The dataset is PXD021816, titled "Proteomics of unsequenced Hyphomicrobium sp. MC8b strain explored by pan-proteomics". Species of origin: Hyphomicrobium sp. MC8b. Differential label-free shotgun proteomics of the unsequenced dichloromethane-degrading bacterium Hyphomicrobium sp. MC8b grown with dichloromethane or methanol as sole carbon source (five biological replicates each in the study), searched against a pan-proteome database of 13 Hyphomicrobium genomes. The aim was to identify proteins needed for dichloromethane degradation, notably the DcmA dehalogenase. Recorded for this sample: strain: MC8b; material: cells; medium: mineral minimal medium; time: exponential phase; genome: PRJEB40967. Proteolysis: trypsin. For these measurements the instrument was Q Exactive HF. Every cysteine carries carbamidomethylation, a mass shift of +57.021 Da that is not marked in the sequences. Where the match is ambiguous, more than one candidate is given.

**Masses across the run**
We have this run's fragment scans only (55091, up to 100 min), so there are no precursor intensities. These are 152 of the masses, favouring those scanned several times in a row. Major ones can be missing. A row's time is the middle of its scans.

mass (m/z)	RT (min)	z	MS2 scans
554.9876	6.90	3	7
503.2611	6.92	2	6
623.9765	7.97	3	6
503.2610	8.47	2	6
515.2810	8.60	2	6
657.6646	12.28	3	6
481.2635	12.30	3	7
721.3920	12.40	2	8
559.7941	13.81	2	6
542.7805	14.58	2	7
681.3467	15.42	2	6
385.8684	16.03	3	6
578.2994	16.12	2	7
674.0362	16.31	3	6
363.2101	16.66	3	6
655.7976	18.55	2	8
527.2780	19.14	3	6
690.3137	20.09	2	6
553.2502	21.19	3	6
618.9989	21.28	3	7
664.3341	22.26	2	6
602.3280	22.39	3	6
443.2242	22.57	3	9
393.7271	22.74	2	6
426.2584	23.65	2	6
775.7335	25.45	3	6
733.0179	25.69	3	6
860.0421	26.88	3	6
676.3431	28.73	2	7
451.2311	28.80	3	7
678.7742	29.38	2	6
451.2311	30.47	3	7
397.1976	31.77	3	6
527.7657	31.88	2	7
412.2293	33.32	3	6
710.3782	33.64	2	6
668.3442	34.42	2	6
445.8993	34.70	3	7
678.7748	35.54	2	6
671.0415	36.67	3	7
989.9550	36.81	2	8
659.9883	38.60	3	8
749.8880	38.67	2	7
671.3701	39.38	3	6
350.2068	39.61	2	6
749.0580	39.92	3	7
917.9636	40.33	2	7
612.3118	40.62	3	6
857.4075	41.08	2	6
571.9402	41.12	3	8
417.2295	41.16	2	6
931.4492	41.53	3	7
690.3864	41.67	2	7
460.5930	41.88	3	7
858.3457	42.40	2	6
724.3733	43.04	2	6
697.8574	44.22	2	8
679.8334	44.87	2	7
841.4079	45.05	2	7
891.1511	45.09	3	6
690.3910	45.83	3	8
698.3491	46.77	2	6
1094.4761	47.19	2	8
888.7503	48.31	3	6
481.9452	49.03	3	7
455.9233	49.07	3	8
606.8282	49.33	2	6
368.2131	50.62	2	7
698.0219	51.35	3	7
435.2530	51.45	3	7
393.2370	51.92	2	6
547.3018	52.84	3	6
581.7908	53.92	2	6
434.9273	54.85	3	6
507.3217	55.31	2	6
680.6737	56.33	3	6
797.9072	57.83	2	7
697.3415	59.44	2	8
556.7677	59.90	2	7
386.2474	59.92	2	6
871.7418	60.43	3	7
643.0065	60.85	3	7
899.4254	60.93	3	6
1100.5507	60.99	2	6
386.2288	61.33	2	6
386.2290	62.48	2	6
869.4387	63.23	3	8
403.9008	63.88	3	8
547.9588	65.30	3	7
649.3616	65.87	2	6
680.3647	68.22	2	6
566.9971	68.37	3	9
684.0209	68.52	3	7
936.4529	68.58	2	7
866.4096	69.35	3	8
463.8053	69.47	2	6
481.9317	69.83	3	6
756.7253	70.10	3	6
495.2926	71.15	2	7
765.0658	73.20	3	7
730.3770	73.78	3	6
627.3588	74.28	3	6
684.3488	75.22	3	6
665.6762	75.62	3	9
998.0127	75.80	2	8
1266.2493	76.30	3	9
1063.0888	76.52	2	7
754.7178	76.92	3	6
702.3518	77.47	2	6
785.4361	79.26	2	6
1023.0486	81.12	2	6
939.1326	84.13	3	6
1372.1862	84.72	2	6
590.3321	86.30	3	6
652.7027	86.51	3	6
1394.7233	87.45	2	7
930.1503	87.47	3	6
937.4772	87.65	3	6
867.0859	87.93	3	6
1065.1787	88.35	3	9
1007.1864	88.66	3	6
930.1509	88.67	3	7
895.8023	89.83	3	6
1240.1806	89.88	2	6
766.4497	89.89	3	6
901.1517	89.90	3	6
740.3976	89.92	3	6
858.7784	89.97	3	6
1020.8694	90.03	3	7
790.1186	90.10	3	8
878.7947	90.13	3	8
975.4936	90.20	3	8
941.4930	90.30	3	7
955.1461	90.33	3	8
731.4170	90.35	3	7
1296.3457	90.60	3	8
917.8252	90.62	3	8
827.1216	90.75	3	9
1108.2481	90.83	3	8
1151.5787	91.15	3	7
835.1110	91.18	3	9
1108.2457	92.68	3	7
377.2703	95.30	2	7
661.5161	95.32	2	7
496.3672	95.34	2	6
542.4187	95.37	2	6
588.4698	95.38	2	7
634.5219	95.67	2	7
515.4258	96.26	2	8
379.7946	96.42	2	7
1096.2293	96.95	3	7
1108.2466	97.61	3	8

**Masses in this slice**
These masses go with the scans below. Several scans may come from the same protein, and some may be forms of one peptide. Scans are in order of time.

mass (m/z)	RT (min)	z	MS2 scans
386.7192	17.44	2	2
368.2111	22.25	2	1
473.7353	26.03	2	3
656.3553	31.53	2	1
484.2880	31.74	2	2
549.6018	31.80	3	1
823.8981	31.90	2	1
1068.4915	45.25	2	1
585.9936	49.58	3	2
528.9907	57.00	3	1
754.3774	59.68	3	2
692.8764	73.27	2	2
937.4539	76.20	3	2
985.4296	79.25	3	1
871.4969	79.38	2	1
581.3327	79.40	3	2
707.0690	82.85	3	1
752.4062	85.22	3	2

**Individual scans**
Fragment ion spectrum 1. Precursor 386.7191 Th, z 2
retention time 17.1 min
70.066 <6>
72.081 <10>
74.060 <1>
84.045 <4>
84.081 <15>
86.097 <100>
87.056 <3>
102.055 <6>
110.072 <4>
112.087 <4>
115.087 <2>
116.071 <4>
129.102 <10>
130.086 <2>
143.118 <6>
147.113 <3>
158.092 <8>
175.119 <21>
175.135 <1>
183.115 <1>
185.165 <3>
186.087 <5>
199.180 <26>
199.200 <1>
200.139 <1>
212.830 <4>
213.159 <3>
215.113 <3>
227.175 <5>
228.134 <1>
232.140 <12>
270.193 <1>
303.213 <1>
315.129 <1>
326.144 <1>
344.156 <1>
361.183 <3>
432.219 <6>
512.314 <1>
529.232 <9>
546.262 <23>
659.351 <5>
Fragment ions:
y1 +R	175.119
y2 +G	232.140
y3 +E	361.183
y4 +A	432.219
y5 +N	546.262
y6 +L	659.351
b2 +LL	227.175
y1-NH3	158.092
y2-NH3	215.113
y3-NH3	344.156
y5-NH3	529.232
a2	199.180
int NA	186.087
int LN-CO	200.139
int LN	228.134
int NAE	315.129
imm(E-H2O)	84.045
imm(L/I)	86.097
imm(N)	87.056
imm(E)	102.055
imm(R-NH3)	112.087
Best candidate: LLNAEGR - 0.99
Source protein: a variant or close relative of Glutamate--tRNA ligase (gltX, A0A1I7NFV5, Hyphomicrobium facile)

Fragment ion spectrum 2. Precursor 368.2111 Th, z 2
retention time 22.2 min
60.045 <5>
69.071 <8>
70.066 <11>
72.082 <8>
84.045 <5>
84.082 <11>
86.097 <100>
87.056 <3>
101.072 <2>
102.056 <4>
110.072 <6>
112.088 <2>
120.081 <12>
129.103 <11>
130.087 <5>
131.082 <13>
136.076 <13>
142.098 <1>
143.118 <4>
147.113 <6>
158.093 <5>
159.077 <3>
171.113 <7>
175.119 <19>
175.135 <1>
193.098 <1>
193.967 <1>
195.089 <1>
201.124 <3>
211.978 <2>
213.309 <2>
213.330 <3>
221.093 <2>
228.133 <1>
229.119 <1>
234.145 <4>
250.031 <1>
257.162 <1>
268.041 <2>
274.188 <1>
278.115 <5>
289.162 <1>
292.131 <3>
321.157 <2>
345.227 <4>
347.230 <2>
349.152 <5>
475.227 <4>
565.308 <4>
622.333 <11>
Fragment ions:
y1 +R	175.119
y2 +V	274.188
y3 +A	345.227
y5 +GY	565.308
y6 +G	622.333
b2 +IG	171.113
b3 +G	228.133
y1-NH3	158.093
y2-NH3	257.162
a2	143.118
int GY-CO	193.098
int GY	221.093
int GGY	278.115
int GYA	292.131
int GGYA	349.152
imm(V)	72.082
imm(L/I)	86.097
imm(R-NH3)	112.088
imm(Y)	136.076
Best candidate: IGGYAVR - 0.90
Source protein: Trans-2,3-dihydro-3-hydroxyanthranilate isomerase (SAMN04488557_1233, A0A1I7N3Y7, Hyphomicrobium facile)

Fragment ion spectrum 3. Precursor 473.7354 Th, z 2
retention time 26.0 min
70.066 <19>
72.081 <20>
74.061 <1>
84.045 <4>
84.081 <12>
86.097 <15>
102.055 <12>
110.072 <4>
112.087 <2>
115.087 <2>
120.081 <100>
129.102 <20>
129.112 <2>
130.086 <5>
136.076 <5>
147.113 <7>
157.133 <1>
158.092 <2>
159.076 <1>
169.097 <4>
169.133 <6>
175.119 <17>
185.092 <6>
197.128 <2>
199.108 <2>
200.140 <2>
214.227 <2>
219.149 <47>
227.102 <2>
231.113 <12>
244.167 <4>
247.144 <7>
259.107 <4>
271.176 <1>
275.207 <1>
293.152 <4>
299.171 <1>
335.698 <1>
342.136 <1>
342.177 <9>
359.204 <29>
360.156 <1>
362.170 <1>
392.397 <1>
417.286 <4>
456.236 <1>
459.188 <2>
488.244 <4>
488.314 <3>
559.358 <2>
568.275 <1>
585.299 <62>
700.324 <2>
Fragment ions:
y1 +R	175.119
y3 +PS	359.204
y4 +E	488.244
y5 +P	585.299
y5++	293.152
y6 +D	700.324
b2 +FV	247.144
b3 +D	362.170
y1-NH3	158.092
y3-NH3	342.177
y5-NH3	568.275
a2	219.149
int PS	185.092
int PE-CO	199.108
int PE	227.102
imm(P)	70.066
imm(V)	72.081
imm(E-H2O)	84.045
imm(E)	102.055
imm(R-NH3)	112.087
imm(F)	120.081
imm(R)	129.112
Best candidate: FVDPEPSR - 0.98
Source protein: LysR family transcriptional regulator (HYPDE_36793, N0BG16, Hyphomicrobium denitrificans)

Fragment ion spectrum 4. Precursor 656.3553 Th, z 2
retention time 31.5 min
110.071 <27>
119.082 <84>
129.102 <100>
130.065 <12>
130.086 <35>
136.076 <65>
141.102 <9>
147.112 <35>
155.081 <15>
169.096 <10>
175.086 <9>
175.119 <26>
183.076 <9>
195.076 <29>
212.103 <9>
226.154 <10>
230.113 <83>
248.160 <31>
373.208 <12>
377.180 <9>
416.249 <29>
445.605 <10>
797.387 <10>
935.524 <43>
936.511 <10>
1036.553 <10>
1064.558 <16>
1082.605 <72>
Fragment ions:
y1 +K	147.112
y2 +T	248.160
y4 +PA	416.249
y8	935.524
y9 +F	1082.605
b2 +TQ	230.113
b3 +F	377.180
b6 +SYR(+14.02)	797.387
b9 +VPA	1064.558
y1-H2O	129.102
y1-NH3	130.086
b2-H2O	212.103
a9	1036.553
int PA-CO	141.102
int PA	169.096
imm(Y)	136.076
Best candidate: TQFSYR(+14.02)VPATK - 0.85; alternatively none of these - 0.15
Source protein: Fluoroacetyl-CoA thioesterase (SAMN04488557_2068, A0A1I7NG62, Hyphomicrobium facile)

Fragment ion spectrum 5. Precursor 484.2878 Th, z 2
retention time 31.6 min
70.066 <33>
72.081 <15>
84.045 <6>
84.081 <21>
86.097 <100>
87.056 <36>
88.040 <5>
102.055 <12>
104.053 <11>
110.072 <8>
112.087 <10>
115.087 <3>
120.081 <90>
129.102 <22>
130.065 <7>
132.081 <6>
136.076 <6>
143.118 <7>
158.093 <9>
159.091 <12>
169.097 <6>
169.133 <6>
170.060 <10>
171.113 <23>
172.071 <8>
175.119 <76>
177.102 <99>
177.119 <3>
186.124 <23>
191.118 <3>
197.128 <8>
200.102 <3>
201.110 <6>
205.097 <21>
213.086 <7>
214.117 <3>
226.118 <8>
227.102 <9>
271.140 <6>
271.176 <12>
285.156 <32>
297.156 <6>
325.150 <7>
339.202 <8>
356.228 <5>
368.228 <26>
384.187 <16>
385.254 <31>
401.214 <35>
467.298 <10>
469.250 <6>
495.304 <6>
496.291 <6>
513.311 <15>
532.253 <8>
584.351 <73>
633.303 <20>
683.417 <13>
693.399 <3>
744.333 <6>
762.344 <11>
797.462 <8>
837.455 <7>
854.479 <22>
Fragment ions:
y1 +R	175.119
y3 +PL	385.254
y4 +Q	513.311
y5 +A	584.351
y6 +V	683.417
y7 +N	797.462
y8 +G	854.479
b2 +LG	171.113
b3 +N	285.156
y1-NH3	158.093
y2-NH3	271.176
y3-NH3	368.228
y4-H2O	495.304
y4-NH3	496.291
y8-NH3	837.455
a2	143.118
int GN	172.071
int NV-CO	186.124
int AQ	200.102
int NV	214.117
int QP	226.118
int GNV	271.140
int AQP	297.156
int QPL	339.202
imm(P)	70.066
imm(V)	72.081
imm(Q-NH3)	84.045
imm(L/I)	86.097
imm(N)	87.056
imm(R-NH3)	112.087
Best candidate: LGNVAQPLR - 0.99
Source protein: Glutamate--tRNA ligase (gltX, A0A1I7NFV5, Hyphomicrobium facile)

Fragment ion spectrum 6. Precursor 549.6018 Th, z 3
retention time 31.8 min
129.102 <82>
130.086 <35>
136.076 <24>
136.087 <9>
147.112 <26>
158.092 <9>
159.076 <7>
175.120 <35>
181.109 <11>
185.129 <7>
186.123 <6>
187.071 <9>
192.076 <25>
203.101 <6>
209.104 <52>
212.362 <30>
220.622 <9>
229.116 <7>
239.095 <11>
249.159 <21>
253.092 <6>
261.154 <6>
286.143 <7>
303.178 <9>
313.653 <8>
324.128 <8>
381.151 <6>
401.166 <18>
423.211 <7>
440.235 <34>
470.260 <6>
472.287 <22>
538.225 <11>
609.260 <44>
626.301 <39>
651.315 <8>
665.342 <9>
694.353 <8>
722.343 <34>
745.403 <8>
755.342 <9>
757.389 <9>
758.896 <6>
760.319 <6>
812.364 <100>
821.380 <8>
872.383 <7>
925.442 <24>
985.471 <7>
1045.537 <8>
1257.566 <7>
Fragment ions:
y1 +R	175.120
y2 +Q	303.178
y3 +H	440.235
y3++	220.622
y5 +GE	626.301
y5++	313.653
y6 +E	755.342
y7 +G	812.364
y8 +I	925.442
b2 +AH	209.104
b3 +D	324.128
b4 +G	381.151
b6 +ID	609.260
b7 +L	722.343
y1-NH3	158.092
y3-NH3	423.211
a2	181.109
a7	694.353
int GE-CO	159.076
int GE	187.071
int ID	229.116
int HD	253.092
int DGID	401.166
Best candidate: AHDGIDLIGEGEHQR - 0.99
Source protein: Fluoroacetyl-CoA thioesterase (SAMN04488557_2068, A0A1I7NG62, Hyphomicrobium facile)

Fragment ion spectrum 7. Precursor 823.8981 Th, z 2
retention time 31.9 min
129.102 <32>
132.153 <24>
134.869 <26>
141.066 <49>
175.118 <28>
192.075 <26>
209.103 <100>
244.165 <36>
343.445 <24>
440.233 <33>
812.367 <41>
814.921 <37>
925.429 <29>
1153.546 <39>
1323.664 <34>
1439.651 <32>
The same neutral mass as scan 6, at another charge and at about the same time. Recurring here: that scan's b2, y1, y3 and y7.
Fragment ions:
y1 +R	175.118
y3 +HQ	440.233
y7	812.367
y10 +DLI	1153.546
y12 +GI	1323.664
b2 +AH	209.103
Best candidate: AHDGIDLIGEGEHQR - 0.90
Source protein: Fluoroacetyl-CoA thioesterase (SAMN04488557_2068, A0A1I7NG62, Hyphomicrobium facile)

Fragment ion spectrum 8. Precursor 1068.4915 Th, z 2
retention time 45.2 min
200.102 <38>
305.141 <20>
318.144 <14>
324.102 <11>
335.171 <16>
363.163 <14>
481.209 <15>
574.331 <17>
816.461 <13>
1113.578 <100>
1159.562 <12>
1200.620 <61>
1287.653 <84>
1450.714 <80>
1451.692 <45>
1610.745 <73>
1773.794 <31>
Fragment ions: nothing assigned
Best candidate: none found

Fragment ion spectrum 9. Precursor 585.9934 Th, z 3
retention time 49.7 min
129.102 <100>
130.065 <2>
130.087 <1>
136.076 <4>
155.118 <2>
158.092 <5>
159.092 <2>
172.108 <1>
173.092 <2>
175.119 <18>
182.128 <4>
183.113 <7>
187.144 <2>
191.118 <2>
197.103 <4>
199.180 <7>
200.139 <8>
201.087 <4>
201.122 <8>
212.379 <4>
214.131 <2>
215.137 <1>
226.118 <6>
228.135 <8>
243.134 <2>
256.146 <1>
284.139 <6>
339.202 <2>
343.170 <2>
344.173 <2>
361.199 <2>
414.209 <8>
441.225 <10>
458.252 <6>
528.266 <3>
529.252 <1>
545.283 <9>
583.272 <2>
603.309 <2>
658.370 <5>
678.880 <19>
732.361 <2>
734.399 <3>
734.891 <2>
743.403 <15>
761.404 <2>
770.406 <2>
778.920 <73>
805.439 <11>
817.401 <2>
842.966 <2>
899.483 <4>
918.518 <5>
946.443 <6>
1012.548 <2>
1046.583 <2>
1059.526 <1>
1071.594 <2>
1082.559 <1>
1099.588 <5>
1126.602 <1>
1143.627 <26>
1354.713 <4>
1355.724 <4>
Fragment ions:
y1 +R	175.119
y2 +W	361.199
y3 +P	458.252
y4 +S	545.283
y5 +L	658.370
y6 +F	805.439
y7 +I	918.518
y8 +Q	1046.583
y9 +P	1143.627
y11++ +GR	678.880
y12++ +E	743.403
y13++ +A	778.920
y14++ +K	842.966
b2 +AK	200.139
y1-NH3	158.092
y2-NH3	344.173
y3-NH3	441.225
y9-NH3	1126.602
y12-H2O++	734.399
y12-NH3++	734.891
y13-NH3++	770.406
b2-H2O	182.128
b2-NH3	183.113
int AE-CO	173.092
int AE	201.087
int LS	201.122
int GR	214.131
int PQ	226.118
int PW-CO	256.146
int PW	284.139
int PQI	339.202
int EGR	343.170
int AEGR	414.209
imm(W)	159.092
Best candidate: AKAEGRPQIFLSPWR - 0.99
Source protein: Glutamate--tRNA ligase (gltX, A0A1I7NFV5, Hyphomicrobium facile)

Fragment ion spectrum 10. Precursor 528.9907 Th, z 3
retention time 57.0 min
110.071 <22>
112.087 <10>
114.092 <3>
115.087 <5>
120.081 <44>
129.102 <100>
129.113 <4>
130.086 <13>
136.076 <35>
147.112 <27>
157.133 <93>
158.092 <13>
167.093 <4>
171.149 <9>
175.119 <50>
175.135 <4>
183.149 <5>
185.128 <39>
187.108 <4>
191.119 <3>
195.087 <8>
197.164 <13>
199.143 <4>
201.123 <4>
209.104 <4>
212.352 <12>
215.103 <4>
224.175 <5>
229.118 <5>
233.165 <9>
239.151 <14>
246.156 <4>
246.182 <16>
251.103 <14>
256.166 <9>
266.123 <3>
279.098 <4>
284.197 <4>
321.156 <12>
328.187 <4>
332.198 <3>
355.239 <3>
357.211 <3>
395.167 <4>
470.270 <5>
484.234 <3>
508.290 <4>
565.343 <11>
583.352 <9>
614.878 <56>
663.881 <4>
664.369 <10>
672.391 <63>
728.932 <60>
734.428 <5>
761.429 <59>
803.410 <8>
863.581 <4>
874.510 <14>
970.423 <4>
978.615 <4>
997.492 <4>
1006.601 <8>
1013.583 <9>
Fragment ions:
y1 +R	175.119
y4 +GLY	508.290
y6 +GV	664.369
y7 +P	761.429
y10++ +IRV	565.343
y11++ +V	614.878
y12++ +N(+0.98)	672.391
y13++ +L	728.932
b3 +KLN(+0.98)	357.211
b9	978.615
y1-NH3	158.092
y2-NH3	321.156
y12-NH3++	663.881
b2-H2O	224.175
int LN(+0.98)V	328.187
imm(R-NH3)	112.087
imm(R)	129.113
imm(Y)	136.076
Best candidate: KLN(+0.98)VIRVPGVGLYR - 0.99
Source protein: Agmatine deiminase (HYPDE_40048, N0B9H7, Hyphomicrobium denitrificans)

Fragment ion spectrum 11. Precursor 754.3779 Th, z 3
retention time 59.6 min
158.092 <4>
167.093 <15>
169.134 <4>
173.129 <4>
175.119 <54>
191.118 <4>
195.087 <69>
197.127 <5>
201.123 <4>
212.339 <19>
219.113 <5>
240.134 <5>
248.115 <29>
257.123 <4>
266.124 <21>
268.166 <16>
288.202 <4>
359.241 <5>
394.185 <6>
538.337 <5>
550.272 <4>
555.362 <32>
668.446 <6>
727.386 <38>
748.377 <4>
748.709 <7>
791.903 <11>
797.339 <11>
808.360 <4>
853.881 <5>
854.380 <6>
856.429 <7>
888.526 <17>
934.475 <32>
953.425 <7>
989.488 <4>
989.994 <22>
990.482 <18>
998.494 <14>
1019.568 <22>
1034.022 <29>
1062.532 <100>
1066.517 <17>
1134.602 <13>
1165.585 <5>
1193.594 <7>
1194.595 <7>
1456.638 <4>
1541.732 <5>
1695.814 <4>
Fragment ions:
y1 +R	175.119
y2 +L	288.202
y3 +A	359.241
y5 +PV	555.362
y6 +L	668.446
y8 +GY	888.526
y9 +M	1019.568
y10 +D	1134.602
y12++ +YR	727.386
y13++ +E	791.903
y14++ +E	856.429
y16++ +GV	934.475
y17++ +Q	998.494
y18++ +A	1034.022
y19++ +G	1062.532
b2 +HG	195.087
b3 +A	266.124
b4 +Q	394.185
b6 +GV	550.272
b8 +EE	808.360
b14++	797.339
b15++ +L	853.881
y1-NH3	158.092
y5-NH3	538.337
y17-H2O++	989.488
y17-NH3++	989.994
b3-H2O	248.115
b9-H2O	953.425
a2	167.093
precursor-H2O+++	748.377
precursor-NH3+++	748.709
int PV-CO	169.134
int PV	197.127
int GAQ	257.123
int PVA	268.166
b15++ iso1	854.380
Best candidate: HGAQGVEEYRDMGYLPVALR - 0.99
Source protein: Glutamate--tRNA ligase (gltX, A0A1I7NFV5, Hyphomicrobium facile)

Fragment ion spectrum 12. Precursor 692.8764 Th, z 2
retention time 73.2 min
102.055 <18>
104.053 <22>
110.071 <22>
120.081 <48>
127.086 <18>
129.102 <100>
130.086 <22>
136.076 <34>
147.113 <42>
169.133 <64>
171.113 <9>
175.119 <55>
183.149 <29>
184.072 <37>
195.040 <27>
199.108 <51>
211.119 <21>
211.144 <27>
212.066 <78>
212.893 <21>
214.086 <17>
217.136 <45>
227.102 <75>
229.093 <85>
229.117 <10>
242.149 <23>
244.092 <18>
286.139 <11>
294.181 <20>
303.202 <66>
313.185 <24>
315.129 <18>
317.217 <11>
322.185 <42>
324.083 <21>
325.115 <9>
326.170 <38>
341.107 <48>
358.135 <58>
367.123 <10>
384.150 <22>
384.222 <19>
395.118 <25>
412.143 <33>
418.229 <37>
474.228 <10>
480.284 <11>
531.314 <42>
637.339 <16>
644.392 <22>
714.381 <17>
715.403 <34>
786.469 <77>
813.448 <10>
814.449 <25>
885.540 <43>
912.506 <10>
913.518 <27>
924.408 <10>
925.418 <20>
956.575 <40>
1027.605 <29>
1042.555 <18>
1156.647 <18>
Fragment ions:
y1 +K	147.113
y3 +GV	303.202
y4 +D	418.229
y5 +L	531.314
y6 +I	644.392
y8 +AA	786.469
y9 +V	885.540
y10 +A	956.575
y11 +A	1027.605
y12 +E	1156.647
b2 +NN	229.093
b3 +E	358.135
y1-H2O	129.102
y1-NH3	130.086
b2-NH3	212.066
b3-NH3	341.107
b4-NH3	412.143
int AAV	242.149
int LDG	286.139
int AAVA	313.185
int NEA	315.129
imm(E)	102.055
Best candidate: NNEAAVAAILDGVK - 0.99
Source protein: Glutamate--tRNA ligase (gltX, A0A1I7NFV5, Hyphomicrobium facile)

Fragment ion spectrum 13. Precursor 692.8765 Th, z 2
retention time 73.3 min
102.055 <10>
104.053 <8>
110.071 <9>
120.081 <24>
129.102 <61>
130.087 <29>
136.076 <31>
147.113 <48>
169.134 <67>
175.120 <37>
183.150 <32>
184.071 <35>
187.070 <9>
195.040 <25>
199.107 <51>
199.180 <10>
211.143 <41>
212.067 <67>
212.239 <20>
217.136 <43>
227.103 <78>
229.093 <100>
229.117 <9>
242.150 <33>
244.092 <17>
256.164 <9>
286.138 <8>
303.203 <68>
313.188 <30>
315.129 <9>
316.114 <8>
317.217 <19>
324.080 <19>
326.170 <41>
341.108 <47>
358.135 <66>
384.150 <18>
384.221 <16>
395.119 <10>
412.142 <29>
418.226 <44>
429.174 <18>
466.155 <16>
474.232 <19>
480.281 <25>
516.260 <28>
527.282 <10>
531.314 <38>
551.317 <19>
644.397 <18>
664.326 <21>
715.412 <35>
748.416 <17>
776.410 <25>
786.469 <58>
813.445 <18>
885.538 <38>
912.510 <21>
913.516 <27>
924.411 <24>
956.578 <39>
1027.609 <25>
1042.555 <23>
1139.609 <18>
Same precursor as scan 12 and at about the same time. The peaks in common include that scan's y3, y4, y5, y6, y8, y9, y10 and y11.
Fragment ions:
y1 +K	147.113
y3 +GV	303.203
y4 +D	418.226
y5 +L	531.314
y6 +I	644.397
y8 +AA	786.469
y9 +V	885.538
y10 +A	956.578
y11 +A	1027.609
b2 +NN	229.093
b3 +E	358.135
b4 +A	429.174
y1-H2O	129.102
y1-NH3	130.087
b2-NH3	212.067
b3-NH3	341.108
b4-NH3	412.142
int AAV	242.150
int AAI	256.164
int LDG	286.138
int AAVA	313.188
int NEA	315.129
imm(E)	102.055
Best candidate: NNEAAVAAILDGVK - 0.99
Source protein: Glutamate--tRNA ligase (gltX, A0A1I7NFV5, Hyphomicrobium facile)

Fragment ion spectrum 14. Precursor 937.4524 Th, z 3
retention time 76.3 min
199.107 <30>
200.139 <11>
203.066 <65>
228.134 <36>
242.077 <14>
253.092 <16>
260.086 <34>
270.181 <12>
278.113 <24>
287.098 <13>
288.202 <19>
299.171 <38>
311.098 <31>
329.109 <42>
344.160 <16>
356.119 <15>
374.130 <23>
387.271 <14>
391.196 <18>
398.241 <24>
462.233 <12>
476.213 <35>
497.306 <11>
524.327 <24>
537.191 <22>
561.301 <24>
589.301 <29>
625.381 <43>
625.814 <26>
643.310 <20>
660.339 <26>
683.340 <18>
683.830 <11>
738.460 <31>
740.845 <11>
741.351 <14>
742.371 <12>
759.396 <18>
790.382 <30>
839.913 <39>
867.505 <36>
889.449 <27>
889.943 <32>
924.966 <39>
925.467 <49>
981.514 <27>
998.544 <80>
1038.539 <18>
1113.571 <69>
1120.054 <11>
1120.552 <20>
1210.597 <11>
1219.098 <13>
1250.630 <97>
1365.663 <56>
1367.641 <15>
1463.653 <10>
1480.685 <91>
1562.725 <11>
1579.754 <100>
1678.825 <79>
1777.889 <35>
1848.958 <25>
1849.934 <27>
Fragment ions:
y2 +IR	288.202
y3 +V	387.271
y4 +H	524.327
y5 +T	625.381
y6 +I	738.460
y7 +E	867.505
y8 +M	998.544
y9 +D	1113.571
y10 +H	1250.630
y10++	625.814
y11 +D	1365.663
y11++	683.340
y12 +D	1480.685
y12++	740.845
y13 +V	1579.754
y13++	790.382
y14 +V	1678.825
y14++	839.913
y15 +V	1777.889
y15++	889.449
y16++ +A	924.966
y17++ +L	981.514
y18++ +N	1038.539
y19++ +Y	1120.054
y21++ +PT	1219.098
b2 +SD	203.066
b3 +G	260.086
b4 +N	374.130
y12-NH3	1463.653
y13-NH3	1562.725
y21-NH3++	1210.597
b3-H2O	242.077
b4-H2O	356.119
int PT	199.107
int NL-CO	200.139
int NL	228.134
int DH	253.092
int AVV	270.181
int YN	278.113
int DGN	287.098
int NLA	299.171
int YNL	391.196
int NLAV	398.241
int YNLA	462.233
int NPTY	476.213
int PTYNL	589.301
int PTYNLA	660.339
y12++ iso1	741.351
y15++ iso1	889.943
y16++ iso1	925.467
y19++ iso1	1120.552
Best candidate: SDGNPTYNLAVVVDDHDMEITHVIR - 0.99
Source protein: Glutamate--tRNA ligase (gltX, A0A1I7NFV5, Hyphomicrobium facile)

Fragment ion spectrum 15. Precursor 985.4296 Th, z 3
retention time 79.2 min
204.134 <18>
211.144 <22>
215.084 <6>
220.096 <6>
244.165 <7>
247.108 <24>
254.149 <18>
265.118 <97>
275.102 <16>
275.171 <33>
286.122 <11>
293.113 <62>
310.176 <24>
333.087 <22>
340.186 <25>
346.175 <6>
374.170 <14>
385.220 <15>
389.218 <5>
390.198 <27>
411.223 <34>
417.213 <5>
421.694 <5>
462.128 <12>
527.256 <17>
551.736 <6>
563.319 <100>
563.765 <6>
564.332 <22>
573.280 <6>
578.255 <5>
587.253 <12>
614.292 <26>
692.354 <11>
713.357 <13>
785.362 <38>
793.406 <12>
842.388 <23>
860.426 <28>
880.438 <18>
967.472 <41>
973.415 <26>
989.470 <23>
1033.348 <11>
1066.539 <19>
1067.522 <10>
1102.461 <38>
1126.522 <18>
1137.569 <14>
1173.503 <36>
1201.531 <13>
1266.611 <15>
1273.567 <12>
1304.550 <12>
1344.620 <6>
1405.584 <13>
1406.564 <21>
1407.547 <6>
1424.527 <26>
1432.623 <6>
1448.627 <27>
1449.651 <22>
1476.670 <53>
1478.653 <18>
Fragment ions: nothing assigned
Best candidate: no confident match

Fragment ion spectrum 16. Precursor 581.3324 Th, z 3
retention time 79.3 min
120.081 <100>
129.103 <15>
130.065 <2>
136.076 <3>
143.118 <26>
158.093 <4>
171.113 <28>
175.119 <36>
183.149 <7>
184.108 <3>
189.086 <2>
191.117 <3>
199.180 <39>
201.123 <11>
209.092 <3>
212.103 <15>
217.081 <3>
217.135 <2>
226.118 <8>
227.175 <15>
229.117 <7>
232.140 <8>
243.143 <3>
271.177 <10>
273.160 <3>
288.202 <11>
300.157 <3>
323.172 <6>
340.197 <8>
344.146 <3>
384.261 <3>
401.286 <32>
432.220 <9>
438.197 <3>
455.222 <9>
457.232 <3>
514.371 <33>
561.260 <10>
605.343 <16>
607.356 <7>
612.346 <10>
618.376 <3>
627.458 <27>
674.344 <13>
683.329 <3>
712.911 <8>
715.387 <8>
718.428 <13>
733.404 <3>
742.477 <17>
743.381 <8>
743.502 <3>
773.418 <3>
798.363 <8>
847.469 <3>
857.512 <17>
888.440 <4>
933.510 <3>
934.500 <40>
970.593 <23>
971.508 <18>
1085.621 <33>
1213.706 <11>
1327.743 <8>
Fragment ions:
y1 +R	175.119
y2 +L	288.202
y3 +I	401.286
y4 +I	514.371
y5 +L	627.458
y6 +D	742.477
y7 +D	857.512
y8 +L	970.593
y9 +D	1085.621
y10 +K	1213.706
y10++	607.356
y11 +N	1327.743
y12++ +P	712.911
b2 +VA	171.113
y1-NH3	158.093
y2-NH3	271.177
y3-NH3	384.261
a2	143.118
int PN-CO	184.108
int LI-CO	199.180
int DL-CO	201.123
int PN	212.103
int LI	227.175
int DL	229.117
int NK	243.143
int PNK	340.197
int DLD	344.146
int PNKD	455.222
int LDDL	457.232
imm(F)	120.081
Best candidate: VAFPNKDLDDLIILR - 0.99
Source protein: Glutamate--tRNA ligase (gltX, A0A1I7NFV5, Hyphomicrobium facile)

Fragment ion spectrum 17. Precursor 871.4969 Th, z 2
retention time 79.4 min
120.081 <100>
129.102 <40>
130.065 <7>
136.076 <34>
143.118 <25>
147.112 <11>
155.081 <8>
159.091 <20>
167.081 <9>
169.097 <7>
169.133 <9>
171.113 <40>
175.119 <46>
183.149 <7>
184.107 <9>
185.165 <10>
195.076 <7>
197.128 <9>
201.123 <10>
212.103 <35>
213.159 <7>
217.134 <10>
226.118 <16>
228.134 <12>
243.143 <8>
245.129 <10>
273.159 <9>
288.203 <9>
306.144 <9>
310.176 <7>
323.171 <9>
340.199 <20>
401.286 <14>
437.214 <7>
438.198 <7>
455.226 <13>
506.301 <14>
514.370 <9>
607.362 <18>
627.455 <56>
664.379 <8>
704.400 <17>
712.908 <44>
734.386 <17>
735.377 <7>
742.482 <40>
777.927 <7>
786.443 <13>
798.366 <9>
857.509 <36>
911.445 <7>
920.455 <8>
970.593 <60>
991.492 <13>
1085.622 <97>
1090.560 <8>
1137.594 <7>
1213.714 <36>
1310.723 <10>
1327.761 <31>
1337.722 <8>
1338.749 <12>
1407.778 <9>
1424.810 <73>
The same neutral mass as scan 16, at another charge and at about the same time. The peaks in common include that scan's y6, y7, y8, y9, y10, y10++, y11 and y12++.
Fragment ions:
y1 +R	175.119
y2 +L	288.203
y3 +I	401.286
y4 +I	514.370
y5 +L	627.455
y6 +D	742.482
y7 +D	857.509
y8 +L	970.593
y9 +D	1085.622
y10 +K	1213.714
y10++	607.362
y11 +N	1327.761
y11++	664.379
y12 +P	1424.810
y12++	712.908
y13++ +F	786.443
b2 +VA	171.113
y11-NH3	1310.723
y12-NH3	1407.778
y12-NH3++	704.400
y13-NH3++	777.927
a2	143.118
int PN-CO	184.107
int PN	212.103
int FP-CO	217.134
int NK	243.143
int FP	245.129
int PNK	340.199
int PNKD	455.226
imm(F)	120.081
Best candidate: VAFPNKDLDDLIILR - 0.99
Source protein: Glutamate--tRNA ligase (gltX, A0A1I7NFV5, Hyphomicrobium facile)

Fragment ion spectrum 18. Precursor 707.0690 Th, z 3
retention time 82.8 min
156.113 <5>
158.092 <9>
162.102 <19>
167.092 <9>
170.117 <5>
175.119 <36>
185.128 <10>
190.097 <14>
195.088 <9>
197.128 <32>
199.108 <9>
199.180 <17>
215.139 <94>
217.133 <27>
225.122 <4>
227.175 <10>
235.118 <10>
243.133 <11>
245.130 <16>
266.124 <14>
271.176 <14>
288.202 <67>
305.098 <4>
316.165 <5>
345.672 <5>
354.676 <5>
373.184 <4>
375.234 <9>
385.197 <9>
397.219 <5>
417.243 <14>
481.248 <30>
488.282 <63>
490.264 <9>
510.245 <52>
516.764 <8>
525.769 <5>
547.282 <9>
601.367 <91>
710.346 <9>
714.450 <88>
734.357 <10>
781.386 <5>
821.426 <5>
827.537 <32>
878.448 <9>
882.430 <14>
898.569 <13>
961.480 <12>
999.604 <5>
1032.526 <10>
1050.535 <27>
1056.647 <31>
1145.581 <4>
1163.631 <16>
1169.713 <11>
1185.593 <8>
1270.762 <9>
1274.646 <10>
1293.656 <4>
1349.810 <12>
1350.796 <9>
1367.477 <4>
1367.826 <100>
Fragment ions: nothing assigned
Best candidate: unassigned

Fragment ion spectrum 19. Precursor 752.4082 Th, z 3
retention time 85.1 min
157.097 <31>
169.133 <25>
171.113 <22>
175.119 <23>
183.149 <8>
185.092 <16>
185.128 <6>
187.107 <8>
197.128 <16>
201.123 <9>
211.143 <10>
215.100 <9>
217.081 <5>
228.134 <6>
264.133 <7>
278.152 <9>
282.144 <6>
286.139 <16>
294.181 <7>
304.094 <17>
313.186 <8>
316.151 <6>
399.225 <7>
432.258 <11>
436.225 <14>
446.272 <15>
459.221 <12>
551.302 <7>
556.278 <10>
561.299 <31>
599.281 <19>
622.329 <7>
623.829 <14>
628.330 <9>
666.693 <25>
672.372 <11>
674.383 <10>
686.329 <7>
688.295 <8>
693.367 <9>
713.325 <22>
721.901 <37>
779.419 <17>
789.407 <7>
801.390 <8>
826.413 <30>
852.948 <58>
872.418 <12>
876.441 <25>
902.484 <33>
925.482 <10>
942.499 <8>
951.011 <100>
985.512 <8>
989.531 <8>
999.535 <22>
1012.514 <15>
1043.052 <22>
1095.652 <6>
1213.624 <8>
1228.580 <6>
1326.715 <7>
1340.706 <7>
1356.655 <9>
Fragment ions:
y1 +R	175.119
y4 +SLG	432.258
y5 +E	561.299
y10++	551.302
y12++ +LE	672.372
y13++ +V	721.901
y14++ +N(+0.98)	779.419
y15++ +F	852.948
y16++ +V	902.484
y17++ +P	951.011
y18++ +P	999.535
y18+++	666.693
y19++ +S	1043.052
b2 +AV	171.113
y8-NH3	872.418
y8-H2O++	436.225
y9-NH3	985.512
y11-NH3	1213.624
y17-NH3++	942.499
int SP-CO	157.097
int PV-CO	169.133
int SP	185.092
int VS	187.107
int PV	197.128
int SL	201.123
int ES	217.081
int SPP-H2O	264.133
int SPP	282.144
int PPV	294.181
int EVLG	399.225
int PVFN(+0.98)	459.221
int PPVFN(+0.98)	556.278
Best candidate: AVSPPVFN(+0.98)VLEVLGRDESLGR - 0.99
Source protein: Glutamate--tRNA ligase (gltX, A0A1I7NFV5, Hyphomicrobium facile)

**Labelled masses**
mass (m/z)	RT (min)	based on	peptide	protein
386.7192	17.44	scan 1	LLNAEGR	a variant or close relative of gltX
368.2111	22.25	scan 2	IGGYAVR	Trans-2,3-dihydro-3-hydroxyanthranilate isomerase (A0A1I7N3Y7)
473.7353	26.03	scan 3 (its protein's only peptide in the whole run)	FVDPEPSR	LysR family transcriptional regulator (N0BG16) (rests on one peptide)
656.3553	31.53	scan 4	TQFSYR(+14.02)VPATK	Fluoroacetyl-CoA thioesterase (A0A1I7NG62)
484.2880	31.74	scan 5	LGNVAQPLR	gltX
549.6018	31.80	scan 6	AHDGIDLIGEGEHQR	Fluoroacetyl-CoA thioesterase (A0A1I7NG62)
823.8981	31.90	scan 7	AHDGIDLIGEGEHQR	Fluoroacetyl-CoA thioesterase (A0A1I7NG62)
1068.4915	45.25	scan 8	unassigned	-
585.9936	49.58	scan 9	AKAEGRPQIFLSPWR	gltX
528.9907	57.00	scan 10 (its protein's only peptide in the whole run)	KLN(+0.98)VIRVPGVGLYR	Agmatine deiminase (N0B9H7) (rests on one peptide)
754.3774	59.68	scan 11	HGAQGVEEYRDMGYLPVALR	gltX
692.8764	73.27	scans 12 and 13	NNEAAVAAILDGVK	gltX
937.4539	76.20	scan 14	SDGNPTYNLAVVVDDHDMEITHVIR	gltX
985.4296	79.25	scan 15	unassigned	-
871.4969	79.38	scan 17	VAFPNKDLDDLIILR	gltX
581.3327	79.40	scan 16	VAFPNKDLDDLIILR	gltX
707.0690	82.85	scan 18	unassigned	-
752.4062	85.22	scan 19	AVSPPVFN(+0.98)VLEVLGRDESLGR	gltX

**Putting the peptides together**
- Scans 1, 5, 9, 11, 12, 13, 14, 16, 17 and 19: 8 peptides of Glutamate--tRNA ligase (gltX, A0A1I7NFV5, Hyphomicrobium facile) or of its close relatives.
- Scans 4, 6 and 7: 2 peptides of Fluoroacetyl-CoA thioesterase (SAMN04488557_2068, A0A1I7NG62, Hyphomicrobium facile). These scans cover residues 11-21 and 106-120 of its 149 residues.